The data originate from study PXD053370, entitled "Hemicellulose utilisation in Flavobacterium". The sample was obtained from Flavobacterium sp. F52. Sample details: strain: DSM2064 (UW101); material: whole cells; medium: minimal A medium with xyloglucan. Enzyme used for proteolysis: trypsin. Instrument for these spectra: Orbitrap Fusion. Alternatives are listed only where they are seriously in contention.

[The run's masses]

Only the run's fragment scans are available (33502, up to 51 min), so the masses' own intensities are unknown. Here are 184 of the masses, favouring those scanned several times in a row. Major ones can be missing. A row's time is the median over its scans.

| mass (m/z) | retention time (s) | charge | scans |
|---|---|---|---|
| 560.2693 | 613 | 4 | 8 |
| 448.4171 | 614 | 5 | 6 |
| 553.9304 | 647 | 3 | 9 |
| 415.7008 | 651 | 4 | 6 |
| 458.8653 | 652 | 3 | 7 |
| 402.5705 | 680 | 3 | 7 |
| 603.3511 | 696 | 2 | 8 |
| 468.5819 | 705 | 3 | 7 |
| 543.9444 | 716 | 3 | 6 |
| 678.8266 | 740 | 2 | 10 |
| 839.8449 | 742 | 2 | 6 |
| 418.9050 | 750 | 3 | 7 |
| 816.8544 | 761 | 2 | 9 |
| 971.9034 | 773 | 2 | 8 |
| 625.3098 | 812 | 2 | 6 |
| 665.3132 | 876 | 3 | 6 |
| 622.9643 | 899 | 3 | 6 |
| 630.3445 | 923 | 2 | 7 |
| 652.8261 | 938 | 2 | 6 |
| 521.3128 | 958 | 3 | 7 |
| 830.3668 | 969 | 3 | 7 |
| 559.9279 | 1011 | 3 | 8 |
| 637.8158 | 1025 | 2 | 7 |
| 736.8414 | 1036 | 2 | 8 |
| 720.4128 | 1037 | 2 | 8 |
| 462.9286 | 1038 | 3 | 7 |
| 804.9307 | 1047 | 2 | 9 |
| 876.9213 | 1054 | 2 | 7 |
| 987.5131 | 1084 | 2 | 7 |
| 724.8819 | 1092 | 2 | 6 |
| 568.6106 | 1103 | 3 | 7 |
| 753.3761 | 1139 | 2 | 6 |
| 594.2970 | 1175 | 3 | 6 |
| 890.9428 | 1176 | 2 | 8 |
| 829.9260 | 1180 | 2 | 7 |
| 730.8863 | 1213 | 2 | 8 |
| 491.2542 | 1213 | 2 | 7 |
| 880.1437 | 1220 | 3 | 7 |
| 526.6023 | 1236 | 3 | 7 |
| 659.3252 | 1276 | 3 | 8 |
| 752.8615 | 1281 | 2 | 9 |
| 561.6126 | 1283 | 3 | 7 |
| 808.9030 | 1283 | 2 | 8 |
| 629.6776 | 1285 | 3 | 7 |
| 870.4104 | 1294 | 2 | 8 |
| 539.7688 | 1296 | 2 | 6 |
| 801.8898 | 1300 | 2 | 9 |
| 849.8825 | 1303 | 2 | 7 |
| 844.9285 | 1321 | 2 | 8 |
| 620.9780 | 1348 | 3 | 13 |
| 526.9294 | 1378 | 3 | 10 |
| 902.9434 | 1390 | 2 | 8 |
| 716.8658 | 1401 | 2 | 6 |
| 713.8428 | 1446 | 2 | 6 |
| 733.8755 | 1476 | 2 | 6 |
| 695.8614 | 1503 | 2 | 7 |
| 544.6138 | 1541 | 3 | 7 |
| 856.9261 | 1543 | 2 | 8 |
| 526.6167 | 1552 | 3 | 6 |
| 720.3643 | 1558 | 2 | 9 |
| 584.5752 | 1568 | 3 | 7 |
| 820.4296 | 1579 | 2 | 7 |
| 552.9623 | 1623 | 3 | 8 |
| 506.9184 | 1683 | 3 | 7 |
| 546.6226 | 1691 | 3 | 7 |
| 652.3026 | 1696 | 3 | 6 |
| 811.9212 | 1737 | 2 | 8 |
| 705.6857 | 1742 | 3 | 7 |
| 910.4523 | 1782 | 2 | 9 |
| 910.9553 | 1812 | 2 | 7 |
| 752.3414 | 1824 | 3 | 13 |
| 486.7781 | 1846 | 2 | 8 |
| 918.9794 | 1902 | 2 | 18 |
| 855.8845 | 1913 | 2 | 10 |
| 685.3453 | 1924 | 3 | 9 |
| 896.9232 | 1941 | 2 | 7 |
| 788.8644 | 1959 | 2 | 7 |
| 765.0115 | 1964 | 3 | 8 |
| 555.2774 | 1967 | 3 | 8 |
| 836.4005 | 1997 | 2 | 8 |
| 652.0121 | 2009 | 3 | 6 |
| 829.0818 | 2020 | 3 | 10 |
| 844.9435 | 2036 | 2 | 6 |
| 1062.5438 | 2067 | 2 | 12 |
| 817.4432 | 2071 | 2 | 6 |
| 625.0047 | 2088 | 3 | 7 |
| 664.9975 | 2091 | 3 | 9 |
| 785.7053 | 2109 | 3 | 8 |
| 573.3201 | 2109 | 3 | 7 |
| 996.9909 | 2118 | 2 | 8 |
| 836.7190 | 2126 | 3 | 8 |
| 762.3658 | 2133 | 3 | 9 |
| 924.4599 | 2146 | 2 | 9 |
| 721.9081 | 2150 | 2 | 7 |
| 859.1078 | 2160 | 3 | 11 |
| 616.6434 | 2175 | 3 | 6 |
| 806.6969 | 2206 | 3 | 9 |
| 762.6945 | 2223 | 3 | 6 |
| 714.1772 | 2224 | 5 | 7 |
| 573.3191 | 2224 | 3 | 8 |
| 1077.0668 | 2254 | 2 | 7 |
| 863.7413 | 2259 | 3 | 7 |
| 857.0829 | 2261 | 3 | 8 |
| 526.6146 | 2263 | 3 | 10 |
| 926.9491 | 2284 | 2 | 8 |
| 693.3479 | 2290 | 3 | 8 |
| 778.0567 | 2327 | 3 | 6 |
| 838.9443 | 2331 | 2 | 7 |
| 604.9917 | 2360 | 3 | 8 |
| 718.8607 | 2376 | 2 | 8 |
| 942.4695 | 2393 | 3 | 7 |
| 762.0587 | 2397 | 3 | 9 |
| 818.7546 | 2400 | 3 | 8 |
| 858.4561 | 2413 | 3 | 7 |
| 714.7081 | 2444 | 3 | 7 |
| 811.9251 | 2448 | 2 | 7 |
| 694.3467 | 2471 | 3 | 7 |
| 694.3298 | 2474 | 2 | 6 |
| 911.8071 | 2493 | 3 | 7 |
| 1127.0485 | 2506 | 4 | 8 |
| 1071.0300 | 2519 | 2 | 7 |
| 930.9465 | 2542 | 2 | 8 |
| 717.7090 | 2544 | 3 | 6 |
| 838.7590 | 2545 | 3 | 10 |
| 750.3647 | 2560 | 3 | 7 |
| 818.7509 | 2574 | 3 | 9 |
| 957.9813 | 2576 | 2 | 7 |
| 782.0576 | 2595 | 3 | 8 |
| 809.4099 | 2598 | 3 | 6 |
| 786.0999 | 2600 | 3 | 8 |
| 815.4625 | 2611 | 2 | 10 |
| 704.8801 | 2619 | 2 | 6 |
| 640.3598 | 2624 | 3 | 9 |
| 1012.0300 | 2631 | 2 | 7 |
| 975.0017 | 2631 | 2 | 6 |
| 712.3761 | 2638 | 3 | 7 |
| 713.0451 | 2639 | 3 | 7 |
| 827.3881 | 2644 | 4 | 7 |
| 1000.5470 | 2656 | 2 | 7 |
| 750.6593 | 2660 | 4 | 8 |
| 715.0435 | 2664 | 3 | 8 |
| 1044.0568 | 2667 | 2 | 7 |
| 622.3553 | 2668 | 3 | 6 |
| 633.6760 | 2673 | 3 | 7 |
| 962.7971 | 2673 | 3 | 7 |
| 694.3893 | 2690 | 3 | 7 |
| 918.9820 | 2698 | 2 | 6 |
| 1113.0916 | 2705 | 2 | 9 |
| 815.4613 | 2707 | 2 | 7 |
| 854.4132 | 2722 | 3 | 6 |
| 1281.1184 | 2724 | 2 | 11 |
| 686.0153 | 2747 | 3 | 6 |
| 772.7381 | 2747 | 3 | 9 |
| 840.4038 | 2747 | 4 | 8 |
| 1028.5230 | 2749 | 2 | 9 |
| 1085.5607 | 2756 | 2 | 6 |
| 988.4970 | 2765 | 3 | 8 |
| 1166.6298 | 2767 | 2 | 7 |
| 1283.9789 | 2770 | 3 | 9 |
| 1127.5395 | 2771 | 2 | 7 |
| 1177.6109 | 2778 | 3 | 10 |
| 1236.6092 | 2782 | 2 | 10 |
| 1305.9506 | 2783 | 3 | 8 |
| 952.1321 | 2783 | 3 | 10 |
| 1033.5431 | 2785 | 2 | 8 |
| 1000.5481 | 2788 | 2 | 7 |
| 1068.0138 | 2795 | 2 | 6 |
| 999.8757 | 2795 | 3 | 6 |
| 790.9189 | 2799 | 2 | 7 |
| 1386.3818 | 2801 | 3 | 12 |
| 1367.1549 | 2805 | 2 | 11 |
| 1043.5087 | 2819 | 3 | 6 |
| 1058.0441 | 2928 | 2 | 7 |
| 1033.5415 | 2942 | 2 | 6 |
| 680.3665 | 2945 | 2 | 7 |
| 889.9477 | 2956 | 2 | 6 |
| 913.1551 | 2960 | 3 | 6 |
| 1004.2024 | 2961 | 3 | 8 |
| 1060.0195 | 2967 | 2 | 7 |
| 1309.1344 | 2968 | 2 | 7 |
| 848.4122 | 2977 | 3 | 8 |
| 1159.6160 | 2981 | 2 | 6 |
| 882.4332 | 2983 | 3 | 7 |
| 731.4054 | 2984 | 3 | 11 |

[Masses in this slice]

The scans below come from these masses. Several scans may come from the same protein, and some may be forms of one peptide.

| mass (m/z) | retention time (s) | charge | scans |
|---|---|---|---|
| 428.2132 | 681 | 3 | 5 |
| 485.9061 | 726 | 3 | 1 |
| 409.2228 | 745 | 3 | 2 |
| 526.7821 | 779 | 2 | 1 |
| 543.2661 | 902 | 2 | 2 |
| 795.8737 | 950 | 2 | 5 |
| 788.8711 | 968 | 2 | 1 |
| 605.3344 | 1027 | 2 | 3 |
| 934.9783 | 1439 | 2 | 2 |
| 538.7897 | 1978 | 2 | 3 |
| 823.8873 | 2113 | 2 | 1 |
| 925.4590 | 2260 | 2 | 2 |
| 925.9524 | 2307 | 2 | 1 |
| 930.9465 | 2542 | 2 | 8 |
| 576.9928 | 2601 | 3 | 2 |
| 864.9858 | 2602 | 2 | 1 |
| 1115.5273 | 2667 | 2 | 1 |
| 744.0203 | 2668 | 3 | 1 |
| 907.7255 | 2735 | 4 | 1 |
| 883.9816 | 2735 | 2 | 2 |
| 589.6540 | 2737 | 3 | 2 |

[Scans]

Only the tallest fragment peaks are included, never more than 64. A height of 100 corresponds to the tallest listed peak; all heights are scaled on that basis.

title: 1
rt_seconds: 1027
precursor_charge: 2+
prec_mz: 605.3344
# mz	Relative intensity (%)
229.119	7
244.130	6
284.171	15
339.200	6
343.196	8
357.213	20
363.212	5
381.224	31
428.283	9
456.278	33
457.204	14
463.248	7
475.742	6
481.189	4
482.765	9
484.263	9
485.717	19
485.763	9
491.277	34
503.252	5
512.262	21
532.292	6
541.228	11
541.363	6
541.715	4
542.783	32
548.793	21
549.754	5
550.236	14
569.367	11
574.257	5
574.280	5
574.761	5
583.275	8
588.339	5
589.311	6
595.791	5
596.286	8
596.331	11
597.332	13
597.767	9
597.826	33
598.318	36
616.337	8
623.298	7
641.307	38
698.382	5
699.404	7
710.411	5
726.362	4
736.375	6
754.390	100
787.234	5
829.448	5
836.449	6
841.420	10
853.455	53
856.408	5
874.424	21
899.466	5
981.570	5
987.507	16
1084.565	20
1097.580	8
Peaks accounted for:
284.171	y2
381.224	y3
512.262	y4
641.307	y5
754.390	y6
853.455	y7
981.570	y8
491.277	y8(2+)
548.793	y9(2+)
229.119	b2
357.213	b3
456.278	b4
569.367	b5
829.448	b7
532.292	b9(2+)
363.212	y3-H2O
623.298	y5-H2O
736.375	y6-H2O
482.765	y8-NH3(2+)
339.200	b3-H2O
428.283	a4
596.331	p-H2O(2+)
244.130	DK internal
343.196	DKV internal
Assignment: IDKVIEMPHK
How sure: very high, 99%

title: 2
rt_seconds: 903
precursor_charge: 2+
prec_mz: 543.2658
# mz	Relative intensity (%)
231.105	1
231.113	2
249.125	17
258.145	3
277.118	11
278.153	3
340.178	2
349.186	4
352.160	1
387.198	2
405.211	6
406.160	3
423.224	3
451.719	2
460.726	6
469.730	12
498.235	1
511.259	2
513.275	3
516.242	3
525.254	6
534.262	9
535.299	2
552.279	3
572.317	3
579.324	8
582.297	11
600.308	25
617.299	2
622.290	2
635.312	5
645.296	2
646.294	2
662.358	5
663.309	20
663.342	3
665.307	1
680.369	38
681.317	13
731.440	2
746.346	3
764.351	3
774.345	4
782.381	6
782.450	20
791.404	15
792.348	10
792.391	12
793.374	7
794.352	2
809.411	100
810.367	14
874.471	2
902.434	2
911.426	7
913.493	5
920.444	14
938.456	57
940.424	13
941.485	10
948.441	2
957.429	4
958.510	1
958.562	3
Peaks accounted for:
423.224	y3
579.324	y4
680.369	y5
809.411	y6
405.211	y6(2+)
938.456	y7
469.730	y7(2+)
277.118	b2
406.160	b3
663.309	b5
258.145	y2-H2O
662.358	y5-H2O
663.342	y5-NH3
791.404	y6-H2O
792.391	y6-NH3
920.444	y7-H2O
460.726	y7-H2O(2+)
645.296	b5-H2O
249.125	a2
635.312	a5
534.262	p-H2O(2+)
387.198	ETR internal
516.242	EETR internal
Assignment: FEETRFEK
How sure: high, 90%

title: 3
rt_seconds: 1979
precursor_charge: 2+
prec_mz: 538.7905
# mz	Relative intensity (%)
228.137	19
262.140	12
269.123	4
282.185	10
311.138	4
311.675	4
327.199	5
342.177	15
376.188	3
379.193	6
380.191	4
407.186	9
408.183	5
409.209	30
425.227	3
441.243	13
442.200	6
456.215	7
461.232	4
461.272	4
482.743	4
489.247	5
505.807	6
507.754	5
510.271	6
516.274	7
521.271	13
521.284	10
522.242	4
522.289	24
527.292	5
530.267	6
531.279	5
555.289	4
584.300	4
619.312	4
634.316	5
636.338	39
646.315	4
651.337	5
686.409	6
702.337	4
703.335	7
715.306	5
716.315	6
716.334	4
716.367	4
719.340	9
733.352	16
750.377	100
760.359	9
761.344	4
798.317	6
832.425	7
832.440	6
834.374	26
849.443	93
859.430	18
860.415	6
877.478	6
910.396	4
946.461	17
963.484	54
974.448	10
Peaks accounted for:
262.140	y2
409.209	y3
522.289	y4
636.338	y5
750.377	y6
849.443	y7
425.227	y7(2+)
963.484	y8
228.137	b2
327.199	b3
441.243	b4
555.289	b5
619.312	y5-NH3
733.352	y6-NH3
832.425	y7-NH3
946.461	y8-NH3
651.337	b6-NH3
527.292	a5
530.267	p-NH3(2+)
342.177	NNL internal
376.188	LFD internal
489.247	NNLF internal
Assignment: LNVNNLFDK
How sure: very high, 99%

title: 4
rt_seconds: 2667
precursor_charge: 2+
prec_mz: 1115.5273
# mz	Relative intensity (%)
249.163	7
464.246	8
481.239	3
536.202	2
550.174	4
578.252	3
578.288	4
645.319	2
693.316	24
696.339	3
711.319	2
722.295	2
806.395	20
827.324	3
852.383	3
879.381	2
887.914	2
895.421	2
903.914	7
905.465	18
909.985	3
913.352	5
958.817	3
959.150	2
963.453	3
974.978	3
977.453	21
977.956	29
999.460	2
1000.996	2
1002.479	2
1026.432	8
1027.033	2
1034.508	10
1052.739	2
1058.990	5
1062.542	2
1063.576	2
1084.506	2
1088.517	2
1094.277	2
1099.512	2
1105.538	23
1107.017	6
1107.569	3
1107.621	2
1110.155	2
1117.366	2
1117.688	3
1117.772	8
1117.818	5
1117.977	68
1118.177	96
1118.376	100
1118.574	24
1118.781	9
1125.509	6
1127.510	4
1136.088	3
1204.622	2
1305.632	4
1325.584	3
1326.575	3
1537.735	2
Peaks accounted for:
464.246	y4
578.288	y5
693.316	y6
806.395	y7
905.465	y8
1034.508	y9
1105.538	y10
1204.622	y11
903.914	y17(2+)
977.453	y18(2+)
1058.990	y19(2+)
481.239	b4
913.352	b8
1026.432	b9
1125.509	b10
1325.584	b12
1537.735	b14
1088.517	y10-NH3
578.252	b5-H2O
249.163	a2
1107.017	p-NH3(2+)
977.956	y18(2+)+i
Assignment: LYFGDDDSLVAEVIDNTTSR
How sure: very high, 99%

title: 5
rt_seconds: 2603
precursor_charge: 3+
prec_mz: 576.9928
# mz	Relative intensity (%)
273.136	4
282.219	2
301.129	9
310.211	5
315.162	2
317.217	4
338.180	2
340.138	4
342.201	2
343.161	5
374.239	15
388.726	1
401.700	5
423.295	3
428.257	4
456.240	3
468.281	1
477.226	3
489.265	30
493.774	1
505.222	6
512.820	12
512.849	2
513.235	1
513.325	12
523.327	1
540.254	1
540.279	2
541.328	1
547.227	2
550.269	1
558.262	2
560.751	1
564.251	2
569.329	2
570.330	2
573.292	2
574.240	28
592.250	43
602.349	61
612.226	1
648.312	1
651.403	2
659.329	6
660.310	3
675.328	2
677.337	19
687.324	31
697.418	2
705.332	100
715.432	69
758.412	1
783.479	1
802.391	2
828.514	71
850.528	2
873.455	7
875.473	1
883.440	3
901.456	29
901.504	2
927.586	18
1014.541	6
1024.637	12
Peaks accounted for:
317.217	y3
374.239	y4
489.265	y5
602.349	y6
715.432	y7
828.514	y8
927.586	y9
1024.637	y10
512.820	y10(2+)
301.129	b2
505.222	b4
592.250	b5
705.332	b6
802.391	b7
401.700	b7(2+)
901.456	b8
1014.541	b9
697.418	y7-H2O
340.138	b3-H2O
574.240	b5-H2O
687.324	b6-H2O
883.440	b8-H2O
273.136	a2
477.226	a4
564.251	a5
677.337	a6
873.455	a8
310.211	LPV internal
342.201	LID internal
343.161	IDGG internal
423.295	LPVI internal
651.403	PVILID internal
513.325	y10(2+)+i
Assignment: HYGFSLPVILIDGGLK
How sure: very high, 99%

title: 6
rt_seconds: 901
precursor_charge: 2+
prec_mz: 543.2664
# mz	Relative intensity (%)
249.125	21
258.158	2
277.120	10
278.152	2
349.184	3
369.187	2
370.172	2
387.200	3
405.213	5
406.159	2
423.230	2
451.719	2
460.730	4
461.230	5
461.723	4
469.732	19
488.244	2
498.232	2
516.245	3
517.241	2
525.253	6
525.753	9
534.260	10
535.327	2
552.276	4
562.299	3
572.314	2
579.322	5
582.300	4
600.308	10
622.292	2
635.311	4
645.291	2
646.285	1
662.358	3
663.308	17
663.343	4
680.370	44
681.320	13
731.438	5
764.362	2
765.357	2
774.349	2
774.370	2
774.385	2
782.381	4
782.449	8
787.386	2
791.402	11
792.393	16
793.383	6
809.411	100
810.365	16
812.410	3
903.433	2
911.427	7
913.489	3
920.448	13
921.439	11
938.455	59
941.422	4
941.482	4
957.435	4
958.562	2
The same precursor as scan 2 and at about the same time. The peaks in common include that scan's b3, b5, y4, y5, y6, y6(2+), y7 and y7(2+).
Peaks accounted for:
579.322	y4
680.370	y5
809.411	y6
405.213	y6(2+)
938.455	y7
469.732	y7(2+)
277.120	b2
406.159	b3
663.308	b5
810.365	b6
562.299	y4-NH3
662.358	y5-H2O
663.343	y5-NH3
791.402	y6-H2O
792.393	y6-NH3
920.448	y7-H2O
921.439	y7-NH3
460.730	y7-H2O(2+)
645.291	b5-H2O
646.285	b5-NH3
249.125	a2
635.311	a5
782.381	a6
534.260	p-H2O(2+)
258.158	TR internal
369.187	ETR-H2O internal
387.200	ETR internal
461.230	y7-H2O(2+)+i
Assignment: FEETRFEK
How sure: high, 90%

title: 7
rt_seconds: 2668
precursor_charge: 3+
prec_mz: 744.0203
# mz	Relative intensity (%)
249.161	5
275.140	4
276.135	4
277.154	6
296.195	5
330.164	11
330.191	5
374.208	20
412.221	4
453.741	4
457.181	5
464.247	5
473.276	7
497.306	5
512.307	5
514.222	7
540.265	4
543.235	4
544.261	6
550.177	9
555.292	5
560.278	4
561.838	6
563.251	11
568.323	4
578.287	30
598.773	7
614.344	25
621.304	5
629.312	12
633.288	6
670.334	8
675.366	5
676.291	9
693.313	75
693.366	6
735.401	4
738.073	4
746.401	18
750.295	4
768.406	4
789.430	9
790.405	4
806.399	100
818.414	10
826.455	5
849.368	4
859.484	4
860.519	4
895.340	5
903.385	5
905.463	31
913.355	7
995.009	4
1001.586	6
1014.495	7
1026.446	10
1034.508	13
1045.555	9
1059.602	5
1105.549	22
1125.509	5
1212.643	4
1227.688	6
The same neutral mass as scan 4, at another charge and at about the same time. The peaks in common include scan 4's b10, y4, y5, y6, y7, y8, y9 and y10.
Peaks accounted for:
464.247	y4
578.287	y5
693.313	y6
806.399	y7
905.463	y8
1034.508	y9
1105.549	y10
277.154	b2
913.355	b8
1026.446	b9
1125.509	b10
560.278	y5-H2O
676.291	y6-NH3
895.340	b8-H2O
249.161	a2
Assignment: LYFGDDDSLVAEVIDNTTSR
How sure: very high, 99%

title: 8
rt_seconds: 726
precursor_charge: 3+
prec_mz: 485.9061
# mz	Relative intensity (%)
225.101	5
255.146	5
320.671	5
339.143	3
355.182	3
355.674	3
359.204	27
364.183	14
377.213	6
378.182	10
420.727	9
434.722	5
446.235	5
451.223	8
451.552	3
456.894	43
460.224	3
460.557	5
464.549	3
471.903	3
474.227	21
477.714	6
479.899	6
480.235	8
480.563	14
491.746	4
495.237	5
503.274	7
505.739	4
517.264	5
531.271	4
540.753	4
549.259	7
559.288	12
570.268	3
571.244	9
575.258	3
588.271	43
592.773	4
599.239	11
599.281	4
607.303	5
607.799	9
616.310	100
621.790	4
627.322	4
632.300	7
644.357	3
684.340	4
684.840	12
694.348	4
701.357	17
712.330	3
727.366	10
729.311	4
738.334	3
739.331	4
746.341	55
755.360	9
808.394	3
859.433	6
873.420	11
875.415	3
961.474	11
Peaks accounted for:
359.204	y3
474.227	y4
588.271	y5
701.357	y6
961.474	y8
559.288	y9(2+)
616.310	y10(2+)
684.840	y11(2+)
456.894	y11(3+)
225.101	b2
339.143	b3
495.237	b4
755.360	b6
378.182	b6(2+)
434.722	b7(2+)
491.746	b8(2+)
549.259	b9(2+)
592.773	b10(2+)
255.146	y2-NH3
570.268	y5-H2O
571.244	y5-NH3
684.340	y6-NH3
607.303	y10-H2O(2+)
607.799	y10-NH3(2+)
575.258	b5-NH3
738.334	b6-NH3
540.753	b9-NH3(2+)
632.300	b11-H2O(2+)
727.366	a6
479.899	p-H2O(3+)
480.235	p-NH3(3+)
Assignment: SHNRPYLNDSPR
How sure: very high, 99%

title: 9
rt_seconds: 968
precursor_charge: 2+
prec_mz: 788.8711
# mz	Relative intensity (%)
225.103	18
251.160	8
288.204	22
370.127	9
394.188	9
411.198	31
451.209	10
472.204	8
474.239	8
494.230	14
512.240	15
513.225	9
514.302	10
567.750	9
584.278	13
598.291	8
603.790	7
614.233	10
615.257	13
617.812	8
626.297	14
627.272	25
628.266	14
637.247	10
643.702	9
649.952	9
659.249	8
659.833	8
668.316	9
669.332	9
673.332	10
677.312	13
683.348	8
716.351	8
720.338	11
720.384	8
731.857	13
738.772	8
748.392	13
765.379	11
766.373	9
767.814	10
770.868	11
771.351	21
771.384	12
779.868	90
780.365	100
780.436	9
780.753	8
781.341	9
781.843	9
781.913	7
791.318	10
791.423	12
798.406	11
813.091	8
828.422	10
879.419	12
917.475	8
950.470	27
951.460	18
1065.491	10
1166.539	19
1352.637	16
Peaks accounted for:
288.204	y2
765.379	y6
879.419	y7
950.470	y8
1065.491	y9
1166.539	y10
1352.637	y12
720.338	y13(2+)
225.103	b2
411.198	b4
512.240	b5
627.272	b6
668.316	y12-NH3(2+)
494.230	b5-H2O
779.868	p-H2O(2+)
780.365	p-NH3(2+)
Assignment: HSSVTN(+0.98)ANGQYEIR
How sure: high, 95%

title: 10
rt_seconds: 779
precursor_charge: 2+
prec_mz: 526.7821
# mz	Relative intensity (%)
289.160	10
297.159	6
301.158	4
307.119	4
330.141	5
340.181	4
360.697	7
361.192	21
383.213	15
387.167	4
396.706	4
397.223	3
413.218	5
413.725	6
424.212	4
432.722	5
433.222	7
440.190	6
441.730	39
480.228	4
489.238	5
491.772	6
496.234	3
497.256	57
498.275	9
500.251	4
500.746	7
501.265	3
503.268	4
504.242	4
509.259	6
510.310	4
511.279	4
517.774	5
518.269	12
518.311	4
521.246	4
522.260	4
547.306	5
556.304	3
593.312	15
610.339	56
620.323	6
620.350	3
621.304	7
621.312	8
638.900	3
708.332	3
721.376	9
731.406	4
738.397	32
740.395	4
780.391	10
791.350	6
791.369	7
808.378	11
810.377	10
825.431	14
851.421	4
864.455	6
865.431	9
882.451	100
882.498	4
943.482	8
Peaks accounted for:
383.213	y3
497.256	y4
610.339	y5
738.397	y6
825.431	y7
413.218	y7(2+)
882.451	y8
441.730	y8(2+)
498.275	y9(2+)
556.304	b6
480.228	y4-NH3
593.312	y5-NH3
721.376	y6-NH3
361.192	y6-NH3(2+)
865.431	y8-NH3
432.722	y8-H2O(2+)
517.774	p-H2O(2+)
518.269	p-NH3(2+)
Assignment: GIGSQLNHAR
How sure: very high, 99%

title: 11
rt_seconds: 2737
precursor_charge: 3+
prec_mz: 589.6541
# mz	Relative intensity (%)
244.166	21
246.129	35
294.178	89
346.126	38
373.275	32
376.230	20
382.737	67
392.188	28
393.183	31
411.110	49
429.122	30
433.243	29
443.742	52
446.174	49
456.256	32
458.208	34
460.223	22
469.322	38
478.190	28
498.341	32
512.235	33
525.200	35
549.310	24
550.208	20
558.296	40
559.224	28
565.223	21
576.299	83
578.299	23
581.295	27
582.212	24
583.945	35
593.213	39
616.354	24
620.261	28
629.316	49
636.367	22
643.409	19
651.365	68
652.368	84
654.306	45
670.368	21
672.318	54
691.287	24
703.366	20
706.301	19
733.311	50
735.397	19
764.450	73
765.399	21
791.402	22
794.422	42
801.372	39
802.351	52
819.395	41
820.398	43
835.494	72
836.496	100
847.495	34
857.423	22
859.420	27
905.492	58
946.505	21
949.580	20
Peaks accounted for:
373.275	y3
651.365	y5
764.450	y6
382.737	y6(2+)
835.494	y7
672.318	b6
819.395	b7
654.306	b6-H2O
801.372	b7-H2O
802.351	b7-NH3
820.398	b7+i
Assignment: ILNDTDFLAIDYLLK
How sure: high, 90%

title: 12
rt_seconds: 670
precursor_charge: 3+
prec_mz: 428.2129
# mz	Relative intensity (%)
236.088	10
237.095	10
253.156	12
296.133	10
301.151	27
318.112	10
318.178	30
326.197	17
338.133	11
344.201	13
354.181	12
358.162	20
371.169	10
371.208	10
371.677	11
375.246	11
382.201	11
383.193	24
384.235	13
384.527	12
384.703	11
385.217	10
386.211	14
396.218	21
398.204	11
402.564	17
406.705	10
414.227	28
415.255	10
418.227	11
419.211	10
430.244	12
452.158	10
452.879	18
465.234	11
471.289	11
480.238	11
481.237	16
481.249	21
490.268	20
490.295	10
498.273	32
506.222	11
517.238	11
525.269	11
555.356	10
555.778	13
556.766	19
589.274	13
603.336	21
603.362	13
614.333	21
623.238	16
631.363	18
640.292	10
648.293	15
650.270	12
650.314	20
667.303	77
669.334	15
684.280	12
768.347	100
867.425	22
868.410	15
Peaks accounted for:
318.178	y3
481.237	y4
667.303	y6
768.347	y7
867.425	y8
555.778	y10(2+)
301.151	y3-NH3
650.270	y6-NH3
398.204	b4-H2O
Assignment: TADKVTGEYNGK
How sure: very high, 99%

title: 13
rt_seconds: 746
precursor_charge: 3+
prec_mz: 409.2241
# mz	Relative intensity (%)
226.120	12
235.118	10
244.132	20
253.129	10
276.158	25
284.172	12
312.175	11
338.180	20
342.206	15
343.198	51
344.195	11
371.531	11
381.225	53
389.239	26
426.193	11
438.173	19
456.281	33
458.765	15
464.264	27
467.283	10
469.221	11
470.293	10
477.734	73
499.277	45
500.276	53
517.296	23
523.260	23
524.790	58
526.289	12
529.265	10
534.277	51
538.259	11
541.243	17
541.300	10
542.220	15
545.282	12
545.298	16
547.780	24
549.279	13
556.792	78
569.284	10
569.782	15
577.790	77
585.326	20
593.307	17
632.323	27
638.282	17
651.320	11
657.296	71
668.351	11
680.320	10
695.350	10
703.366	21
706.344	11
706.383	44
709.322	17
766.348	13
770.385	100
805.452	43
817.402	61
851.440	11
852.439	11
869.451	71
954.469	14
Compared with scan 1, the neutral mass is about 16.00 Da heavier. Recurring here: that scan's b4, y2 and y3. Shifted by that mass, divided by the ion's charge: that scan's y5 to 657.296, y6 to 770.385, y7 to 869.451, y8(2+) to 499.277, y9(2+) to 556.792.
Peaks accounted for:
284.172	y2
381.225	y3
657.296	y5
770.385	y6
869.451	y7
499.277	y8(2+)
556.792	y9(2+)
371.531	y9(3+)
456.281	b4
464.264	y4-CH4SO
593.307	y5-CH4SO
706.383	y6-CH4SO
805.452	y7-CH4SO
851.440	y7-H2O
524.790	y9-CH4SO(2+)
547.780	y9-H2O(2+)
343.198	DKV internal
470.293	KVIE internal
852.439	y7-H2O+i
Assignment: IDKVIEM(+15.99)PHK
How sure: very high, 99%

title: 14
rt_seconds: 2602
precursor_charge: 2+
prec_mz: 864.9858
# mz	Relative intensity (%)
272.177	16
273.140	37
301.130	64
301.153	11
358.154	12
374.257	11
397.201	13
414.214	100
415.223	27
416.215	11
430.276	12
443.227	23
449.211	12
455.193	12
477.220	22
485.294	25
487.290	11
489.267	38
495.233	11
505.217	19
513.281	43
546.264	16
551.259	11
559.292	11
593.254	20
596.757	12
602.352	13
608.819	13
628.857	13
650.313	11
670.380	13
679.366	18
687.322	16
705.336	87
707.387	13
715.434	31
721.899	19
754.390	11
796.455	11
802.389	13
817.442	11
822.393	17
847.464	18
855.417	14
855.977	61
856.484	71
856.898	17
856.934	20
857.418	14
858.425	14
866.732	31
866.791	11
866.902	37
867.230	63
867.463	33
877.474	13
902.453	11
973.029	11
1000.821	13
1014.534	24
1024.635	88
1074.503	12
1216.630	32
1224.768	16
Same neutral mass as scan 5, in a different charge state and at about the same time. Shared peaks include that scan's b4, b6, b7, b9, y5, y6, y7 and y10.
Peaks accounted for:
489.267	y5
602.352	y6
715.434	y7
1024.635	y10
1224.768	y12
796.455	y15(2+)
301.130	b2
358.154	b3
505.217	b4
705.336	b6
802.389	b7
1014.534	b9
687.322	b6-H2O
855.977	p-H2O(2+)
856.484	p-NH3(2+)
455.193	YGFS internal
Assignment: HYGFSLPVILIDGGLK
How sure: very high, 99%

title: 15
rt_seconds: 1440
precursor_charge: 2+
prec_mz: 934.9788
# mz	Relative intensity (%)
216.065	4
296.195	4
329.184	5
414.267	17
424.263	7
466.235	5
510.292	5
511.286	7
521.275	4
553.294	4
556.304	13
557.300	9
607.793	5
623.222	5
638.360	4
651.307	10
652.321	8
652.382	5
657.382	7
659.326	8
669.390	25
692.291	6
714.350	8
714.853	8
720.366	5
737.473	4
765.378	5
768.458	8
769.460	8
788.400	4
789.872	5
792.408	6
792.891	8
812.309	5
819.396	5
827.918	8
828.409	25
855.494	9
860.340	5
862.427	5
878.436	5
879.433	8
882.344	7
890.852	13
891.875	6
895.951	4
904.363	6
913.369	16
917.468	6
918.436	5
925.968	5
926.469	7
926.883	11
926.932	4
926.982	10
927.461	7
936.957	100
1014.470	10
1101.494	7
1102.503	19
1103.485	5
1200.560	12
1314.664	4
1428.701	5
Peaks accounted for:
466.235	y4
651.307	y6
1014.470	y9
1101.494	y10
1200.560	y11
714.350	y13(2+)
792.408	y15(2+)
827.918	y16(2+)
878.436	y17(2+)
556.304	b6
669.390	b7
768.458	b8
855.494	b9
819.396	y16-NH3(2+)
424.263	b5-H2O
925.968	p-H2O(2+)
926.469	p-NH3(2+)
714.853	y13(2+)+i
Assignment: LTAGVNIVSPEHGQTSMK
How sure: very high, 99%

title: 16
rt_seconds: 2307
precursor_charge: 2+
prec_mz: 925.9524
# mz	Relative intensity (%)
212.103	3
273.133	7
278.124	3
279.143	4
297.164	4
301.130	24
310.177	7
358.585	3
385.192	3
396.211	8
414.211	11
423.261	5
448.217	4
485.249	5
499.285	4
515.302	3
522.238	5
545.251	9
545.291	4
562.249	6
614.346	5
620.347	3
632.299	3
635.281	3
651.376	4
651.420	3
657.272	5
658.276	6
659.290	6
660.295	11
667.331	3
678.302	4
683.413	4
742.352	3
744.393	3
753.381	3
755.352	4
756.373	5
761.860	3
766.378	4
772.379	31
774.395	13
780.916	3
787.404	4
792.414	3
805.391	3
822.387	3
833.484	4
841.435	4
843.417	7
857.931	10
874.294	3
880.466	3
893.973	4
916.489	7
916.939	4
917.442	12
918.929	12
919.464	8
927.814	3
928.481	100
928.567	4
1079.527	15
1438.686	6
Peaks accounted for:
310.177	y2
423.261	y3
651.376	y5
1079.527	y9
301.130	b2
414.211	b3
545.251	b4
659.290	b5
772.379	b6
755.352	b6-NH3
273.133	a2
916.939	p-H2O(2+)
917.442	p-NH3(2+)
522.238	YLMN internal
657.272	PTN(+0.98)DID internal
Assignment: HYLMNIPTN(+0.98)DIDLYK
How sure: high, 90%

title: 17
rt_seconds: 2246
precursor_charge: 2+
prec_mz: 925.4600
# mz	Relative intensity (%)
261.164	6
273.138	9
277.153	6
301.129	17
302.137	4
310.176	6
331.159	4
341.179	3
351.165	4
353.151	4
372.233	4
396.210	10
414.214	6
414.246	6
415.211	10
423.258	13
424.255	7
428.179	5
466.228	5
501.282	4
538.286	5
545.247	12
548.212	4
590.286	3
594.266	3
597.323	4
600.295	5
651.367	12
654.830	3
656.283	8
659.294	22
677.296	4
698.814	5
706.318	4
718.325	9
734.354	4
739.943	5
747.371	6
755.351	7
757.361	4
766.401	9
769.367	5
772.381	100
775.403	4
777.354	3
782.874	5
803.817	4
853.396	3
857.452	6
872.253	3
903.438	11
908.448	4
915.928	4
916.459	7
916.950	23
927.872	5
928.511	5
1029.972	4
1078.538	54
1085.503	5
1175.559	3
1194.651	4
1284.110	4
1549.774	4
Compared with scan 16, the neutral mass is about 0.98 Da lighter. Recurring here: scan 16's b2, b3, b4, b5, b6, y2, y3 and y5. Shifted by that mass: that scan's y9 to 1078.538.
Peaks accounted for:
310.176	y2
423.258	y3
538.286	y4
651.367	y5
766.401	y6
1078.538	y9
1549.774	y13
775.403	y13(2+)
301.129	b2
414.214	b3
545.247	b4
659.294	b5
772.381	b6
396.210	b3-H2O
755.351	b6-NH3
273.138	a2
916.459	p-H2O(2+)
916.950	p-NH3(2+)
277.153	YL internal
428.179	PTND internal
656.283	PTNDID internal
Assignment: HYLMNIPTNDIDLYK
How sure: very high, 99%

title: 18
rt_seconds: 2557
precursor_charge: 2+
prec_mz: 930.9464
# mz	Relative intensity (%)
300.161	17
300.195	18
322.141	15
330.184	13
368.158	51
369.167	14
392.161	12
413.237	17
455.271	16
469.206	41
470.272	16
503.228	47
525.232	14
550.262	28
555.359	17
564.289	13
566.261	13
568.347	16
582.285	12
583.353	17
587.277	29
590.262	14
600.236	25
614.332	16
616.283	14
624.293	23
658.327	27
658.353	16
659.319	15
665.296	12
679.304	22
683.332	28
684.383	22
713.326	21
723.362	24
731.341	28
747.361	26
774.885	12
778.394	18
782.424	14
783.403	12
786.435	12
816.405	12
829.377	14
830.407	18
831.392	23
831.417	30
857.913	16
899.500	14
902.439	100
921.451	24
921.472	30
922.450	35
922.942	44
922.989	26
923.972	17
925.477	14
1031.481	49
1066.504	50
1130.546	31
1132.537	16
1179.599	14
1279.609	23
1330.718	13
Peaks accounted for:
587.277	y5
658.327	y6
902.439	y8
1031.481	y9
1130.546	y10
747.361	y13(2+)
368.158	b3
731.341	b6
830.407	b7
600.236	b5-H2O
713.326	b6-H2O
Assignment: FGYYSLVEPFAGGYYK
How sure: high, 90%
Probable second peptide in the scan: GTYFINVFDNDELVSK (2+), giving b3 322.141, b4 469.206, y9 1066.504, y11 1279.609

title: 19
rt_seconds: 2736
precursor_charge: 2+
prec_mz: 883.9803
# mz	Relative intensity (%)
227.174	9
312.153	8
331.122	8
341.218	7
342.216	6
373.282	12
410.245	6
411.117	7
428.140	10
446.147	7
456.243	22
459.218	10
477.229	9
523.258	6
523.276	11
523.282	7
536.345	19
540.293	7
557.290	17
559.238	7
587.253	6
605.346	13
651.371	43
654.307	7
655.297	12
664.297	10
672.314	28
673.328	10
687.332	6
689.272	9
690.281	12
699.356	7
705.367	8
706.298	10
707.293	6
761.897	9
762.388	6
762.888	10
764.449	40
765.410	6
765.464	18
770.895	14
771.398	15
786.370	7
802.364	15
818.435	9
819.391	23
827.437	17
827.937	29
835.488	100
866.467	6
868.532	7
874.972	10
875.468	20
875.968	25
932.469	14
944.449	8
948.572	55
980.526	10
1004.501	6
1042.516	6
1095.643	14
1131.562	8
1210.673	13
The same neutral mass as scan 11, at another charge and at about the same time. The peaks in common include scan 11's b6, b7, y3, y5, y6 and y7.
Peaks accounted for:
373.282	y3
536.345	y4
651.371	y5
764.449	y6
835.488	y7
948.572	y8
1095.643	y9
1210.673	y10
770.895	y13(2+)
827.437	y14(2+)
227.174	b2
341.218	b3
456.243	b4
557.290	b5
672.314	b6
819.391	b7
932.469	b8
705.367	y12-NH3(2+)
761.897	y13-H2O(2+)
762.388	y13-NH3(2+)
818.435	y14-H2O(2+)
654.307	b6-H2O
655.297	b6-NH3
802.364	b7-NH3
874.972	p-H2O(2+)
875.468	p-NH3(2+)
331.122	NDT internal
446.147	NDTD internal
477.229	TDFL internal
762.888	y13-NH3(2+)+i
771.398	y13(2+)+i
827.937	y14(2+)+i
875.968	p-NH3(2+)+i
Assignment: ILNDTDFLAIDYLLK
How sure: very high, 99%

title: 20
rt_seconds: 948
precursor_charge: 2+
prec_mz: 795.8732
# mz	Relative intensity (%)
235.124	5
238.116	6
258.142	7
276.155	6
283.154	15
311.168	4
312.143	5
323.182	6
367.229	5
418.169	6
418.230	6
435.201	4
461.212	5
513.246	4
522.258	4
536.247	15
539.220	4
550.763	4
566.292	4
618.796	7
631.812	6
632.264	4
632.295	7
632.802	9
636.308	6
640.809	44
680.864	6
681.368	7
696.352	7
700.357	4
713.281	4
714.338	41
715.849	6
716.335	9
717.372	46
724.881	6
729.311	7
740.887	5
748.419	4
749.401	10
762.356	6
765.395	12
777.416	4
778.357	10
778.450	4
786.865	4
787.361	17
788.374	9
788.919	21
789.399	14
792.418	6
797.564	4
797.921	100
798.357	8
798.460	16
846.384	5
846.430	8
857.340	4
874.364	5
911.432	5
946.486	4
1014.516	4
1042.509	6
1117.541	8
Peaks accounted for:
276.155	y2
717.372	y6
946.486	y8
1117.541	y10
640.809	y11(2+)
714.338	y12(2+)
874.364	b7
258.142	y2-H2O
700.357	y6-NH3
1042.509	y9-H2O
522.258	y9-NH3(2+)
550.763	y10-NH3(2+)
631.812	y11-H2O(2+)
632.295	y11-NH3(2+)
857.340	b7-NH3
786.865	p-H2O(2+)
787.361	p-NH3(2+)
632.802	y11-NH3(2+)+i
Assignment: YFYGNTQPDKTEK
How sure: very high, 99%

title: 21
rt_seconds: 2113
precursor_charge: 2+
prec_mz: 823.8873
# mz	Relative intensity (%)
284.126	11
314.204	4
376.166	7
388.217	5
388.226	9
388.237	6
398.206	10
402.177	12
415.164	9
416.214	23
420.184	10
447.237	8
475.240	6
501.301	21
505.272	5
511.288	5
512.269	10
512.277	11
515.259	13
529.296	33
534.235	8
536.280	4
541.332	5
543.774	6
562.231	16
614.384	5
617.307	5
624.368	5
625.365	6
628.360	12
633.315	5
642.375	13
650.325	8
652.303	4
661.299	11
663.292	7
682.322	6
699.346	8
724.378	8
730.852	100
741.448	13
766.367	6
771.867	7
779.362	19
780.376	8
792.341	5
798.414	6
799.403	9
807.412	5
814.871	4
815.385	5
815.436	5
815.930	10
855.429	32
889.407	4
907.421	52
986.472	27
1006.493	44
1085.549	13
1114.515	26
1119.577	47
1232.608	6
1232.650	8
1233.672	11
Peaks accounted for:
1114.515	y10
420.184	b4
779.362	y14-H2O(2+)
402.177	b4-H2O
515.259	b5-H2O
815.385	p-NH3(2+)
Assignment: ANFSIPEDFGDLHGK
How sure: low, 60%
Probable second peptide in the scan: LSSQILVQENDFVR (2+), giving b4 416.214, b5 529.296, y4 536.280, y5 650.325, b7 741.448, y7 907.421, y8 1006.493, y9 1119.577

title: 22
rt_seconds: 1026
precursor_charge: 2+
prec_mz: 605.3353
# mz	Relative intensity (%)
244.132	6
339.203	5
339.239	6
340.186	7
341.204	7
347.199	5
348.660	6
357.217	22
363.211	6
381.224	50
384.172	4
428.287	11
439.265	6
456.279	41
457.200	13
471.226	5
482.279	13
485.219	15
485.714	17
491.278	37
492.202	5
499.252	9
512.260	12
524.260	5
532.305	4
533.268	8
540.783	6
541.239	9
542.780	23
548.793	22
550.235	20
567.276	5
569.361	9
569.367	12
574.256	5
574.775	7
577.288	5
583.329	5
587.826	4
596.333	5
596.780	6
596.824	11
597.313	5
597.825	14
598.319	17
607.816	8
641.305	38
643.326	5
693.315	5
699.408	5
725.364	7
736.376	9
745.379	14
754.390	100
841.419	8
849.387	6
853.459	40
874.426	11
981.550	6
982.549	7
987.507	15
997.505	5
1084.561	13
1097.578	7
The same precursor as scan 1 and at about the same time. The peaks in common include that scan's y3, y4, y5, y6, y7, y8, y8(2+) and y9(2+).
Peaks accounted for:
381.224	y3
512.260	y4
641.305	y5
754.390	y6
853.459	y7
981.550	y8
491.278	y8(2+)
548.793	y9(2+)
357.217	b3
456.279	b4
569.367	b5
363.211	y3-H2O
736.376	y6-H2O
482.279	y8-H2O(2+)
339.203	b3-H2O
340.186	b3-NH3
428.287	a4
596.333	p-H2O(2+)
596.824	p-NH3(2+)
471.226	IEMP internal
982.549	y8+i
Assignment: IDKVIEMPHK
How sure: very high, 99%

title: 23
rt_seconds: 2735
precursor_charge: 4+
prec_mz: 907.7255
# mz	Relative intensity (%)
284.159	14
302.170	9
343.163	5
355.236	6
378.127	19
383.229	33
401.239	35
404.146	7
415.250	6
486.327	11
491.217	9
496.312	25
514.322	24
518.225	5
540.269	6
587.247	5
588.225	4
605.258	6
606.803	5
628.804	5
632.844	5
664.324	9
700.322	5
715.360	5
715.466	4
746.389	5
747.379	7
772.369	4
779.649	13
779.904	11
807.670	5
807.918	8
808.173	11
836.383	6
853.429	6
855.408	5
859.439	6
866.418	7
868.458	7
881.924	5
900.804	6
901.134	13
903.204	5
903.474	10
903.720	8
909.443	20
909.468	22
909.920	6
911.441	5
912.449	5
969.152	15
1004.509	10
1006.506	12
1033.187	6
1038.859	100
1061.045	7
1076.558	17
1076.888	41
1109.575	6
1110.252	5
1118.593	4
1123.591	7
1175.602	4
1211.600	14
Peaks accounted for:
715.466	y6
632.844	y10(2+)
868.458	y14(2+)
1006.506	y26(3+)
1038.859	y27(3+)
1076.558	y28(3+)
1109.575	y29(3+)
302.170	b3
401.239	b4
514.322	b5
1061.045	b20(2+)
284.159	b3-H2O
383.229	b4-H2O
496.312	b5-H2O
486.327	a5
903.474	p-NH3(4+)
903.720	p-NH3(4+)+i
1076.888	y28(3+)+i
Assignment: SLTVLPLAEEGWSSVHSVIDKDTFWDVIDKLK
How sure: high, 90%

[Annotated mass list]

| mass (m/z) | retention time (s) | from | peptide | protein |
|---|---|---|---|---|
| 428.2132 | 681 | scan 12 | TADKVTGEYNGK | - |
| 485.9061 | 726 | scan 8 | SHNRPYLNDSPR | TonB-dependent receptor, plug (A0A444VT32) |
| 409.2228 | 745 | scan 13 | IDKVIEM(+15.99)PHK | - |
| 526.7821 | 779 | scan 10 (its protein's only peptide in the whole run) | GIGSQLNHAR | Outer membrane receptor proteins, mostly Fe transport (A0ABY0M0S7) (rests on one peptide) |
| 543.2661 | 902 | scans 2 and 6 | FEETRFEK | - |
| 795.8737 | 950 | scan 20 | YFYGNTQPDKTEK | TonB-dependent receptor, plug (A0A444VT32) |
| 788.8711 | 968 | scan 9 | HSSVTN(+0.98)ANGQYEIR | - |
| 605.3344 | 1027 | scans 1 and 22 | IDKVIEMPHK | - |
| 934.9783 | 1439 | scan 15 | LTAGVNIVSPEHGQTSMK | - |
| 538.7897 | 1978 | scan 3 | LNVNNLFDK | - |
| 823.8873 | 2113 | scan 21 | ANFSIPEDFGDLHGK (uncertain) | - |
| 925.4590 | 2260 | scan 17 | HYLMNIPTNDIDLYK | - |
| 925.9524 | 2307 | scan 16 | HYLMNIPTN(+0.98)DIDLYK | - |
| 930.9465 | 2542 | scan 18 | FGYYSLVEPFAGGYYK | - |
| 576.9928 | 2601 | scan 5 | HYGFSLPVILIDGGLK | atpB |
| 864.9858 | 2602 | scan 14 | HYGFSLPVILIDGGLK | atpB |
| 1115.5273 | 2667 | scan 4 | LYFGDDDSLVAEVIDNTTSR | queA |
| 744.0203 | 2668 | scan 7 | LYFGDDDSLVAEVIDNTTSR | queA |
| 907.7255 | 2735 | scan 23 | SLTVLPLAEEGWSSVHSVIDKDTFWDVIDKLK | - |
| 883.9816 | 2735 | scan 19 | ILNDTDFLAIDYLLK | Uncharacterized protein (A0ABY0L6M8) |
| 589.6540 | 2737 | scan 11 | ILNDTDFLAIDYLLK | Uncharacterized protein (A0ABY0L6M8) |

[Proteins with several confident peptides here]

- Scans 8 and 20: 2 peptides of TonB-dependent receptor, plug (NU08_4197, A0A444VT32, Flavobacterium anhuiense). These scans cover residues 389-400 and 559-571 of its 1015 residues.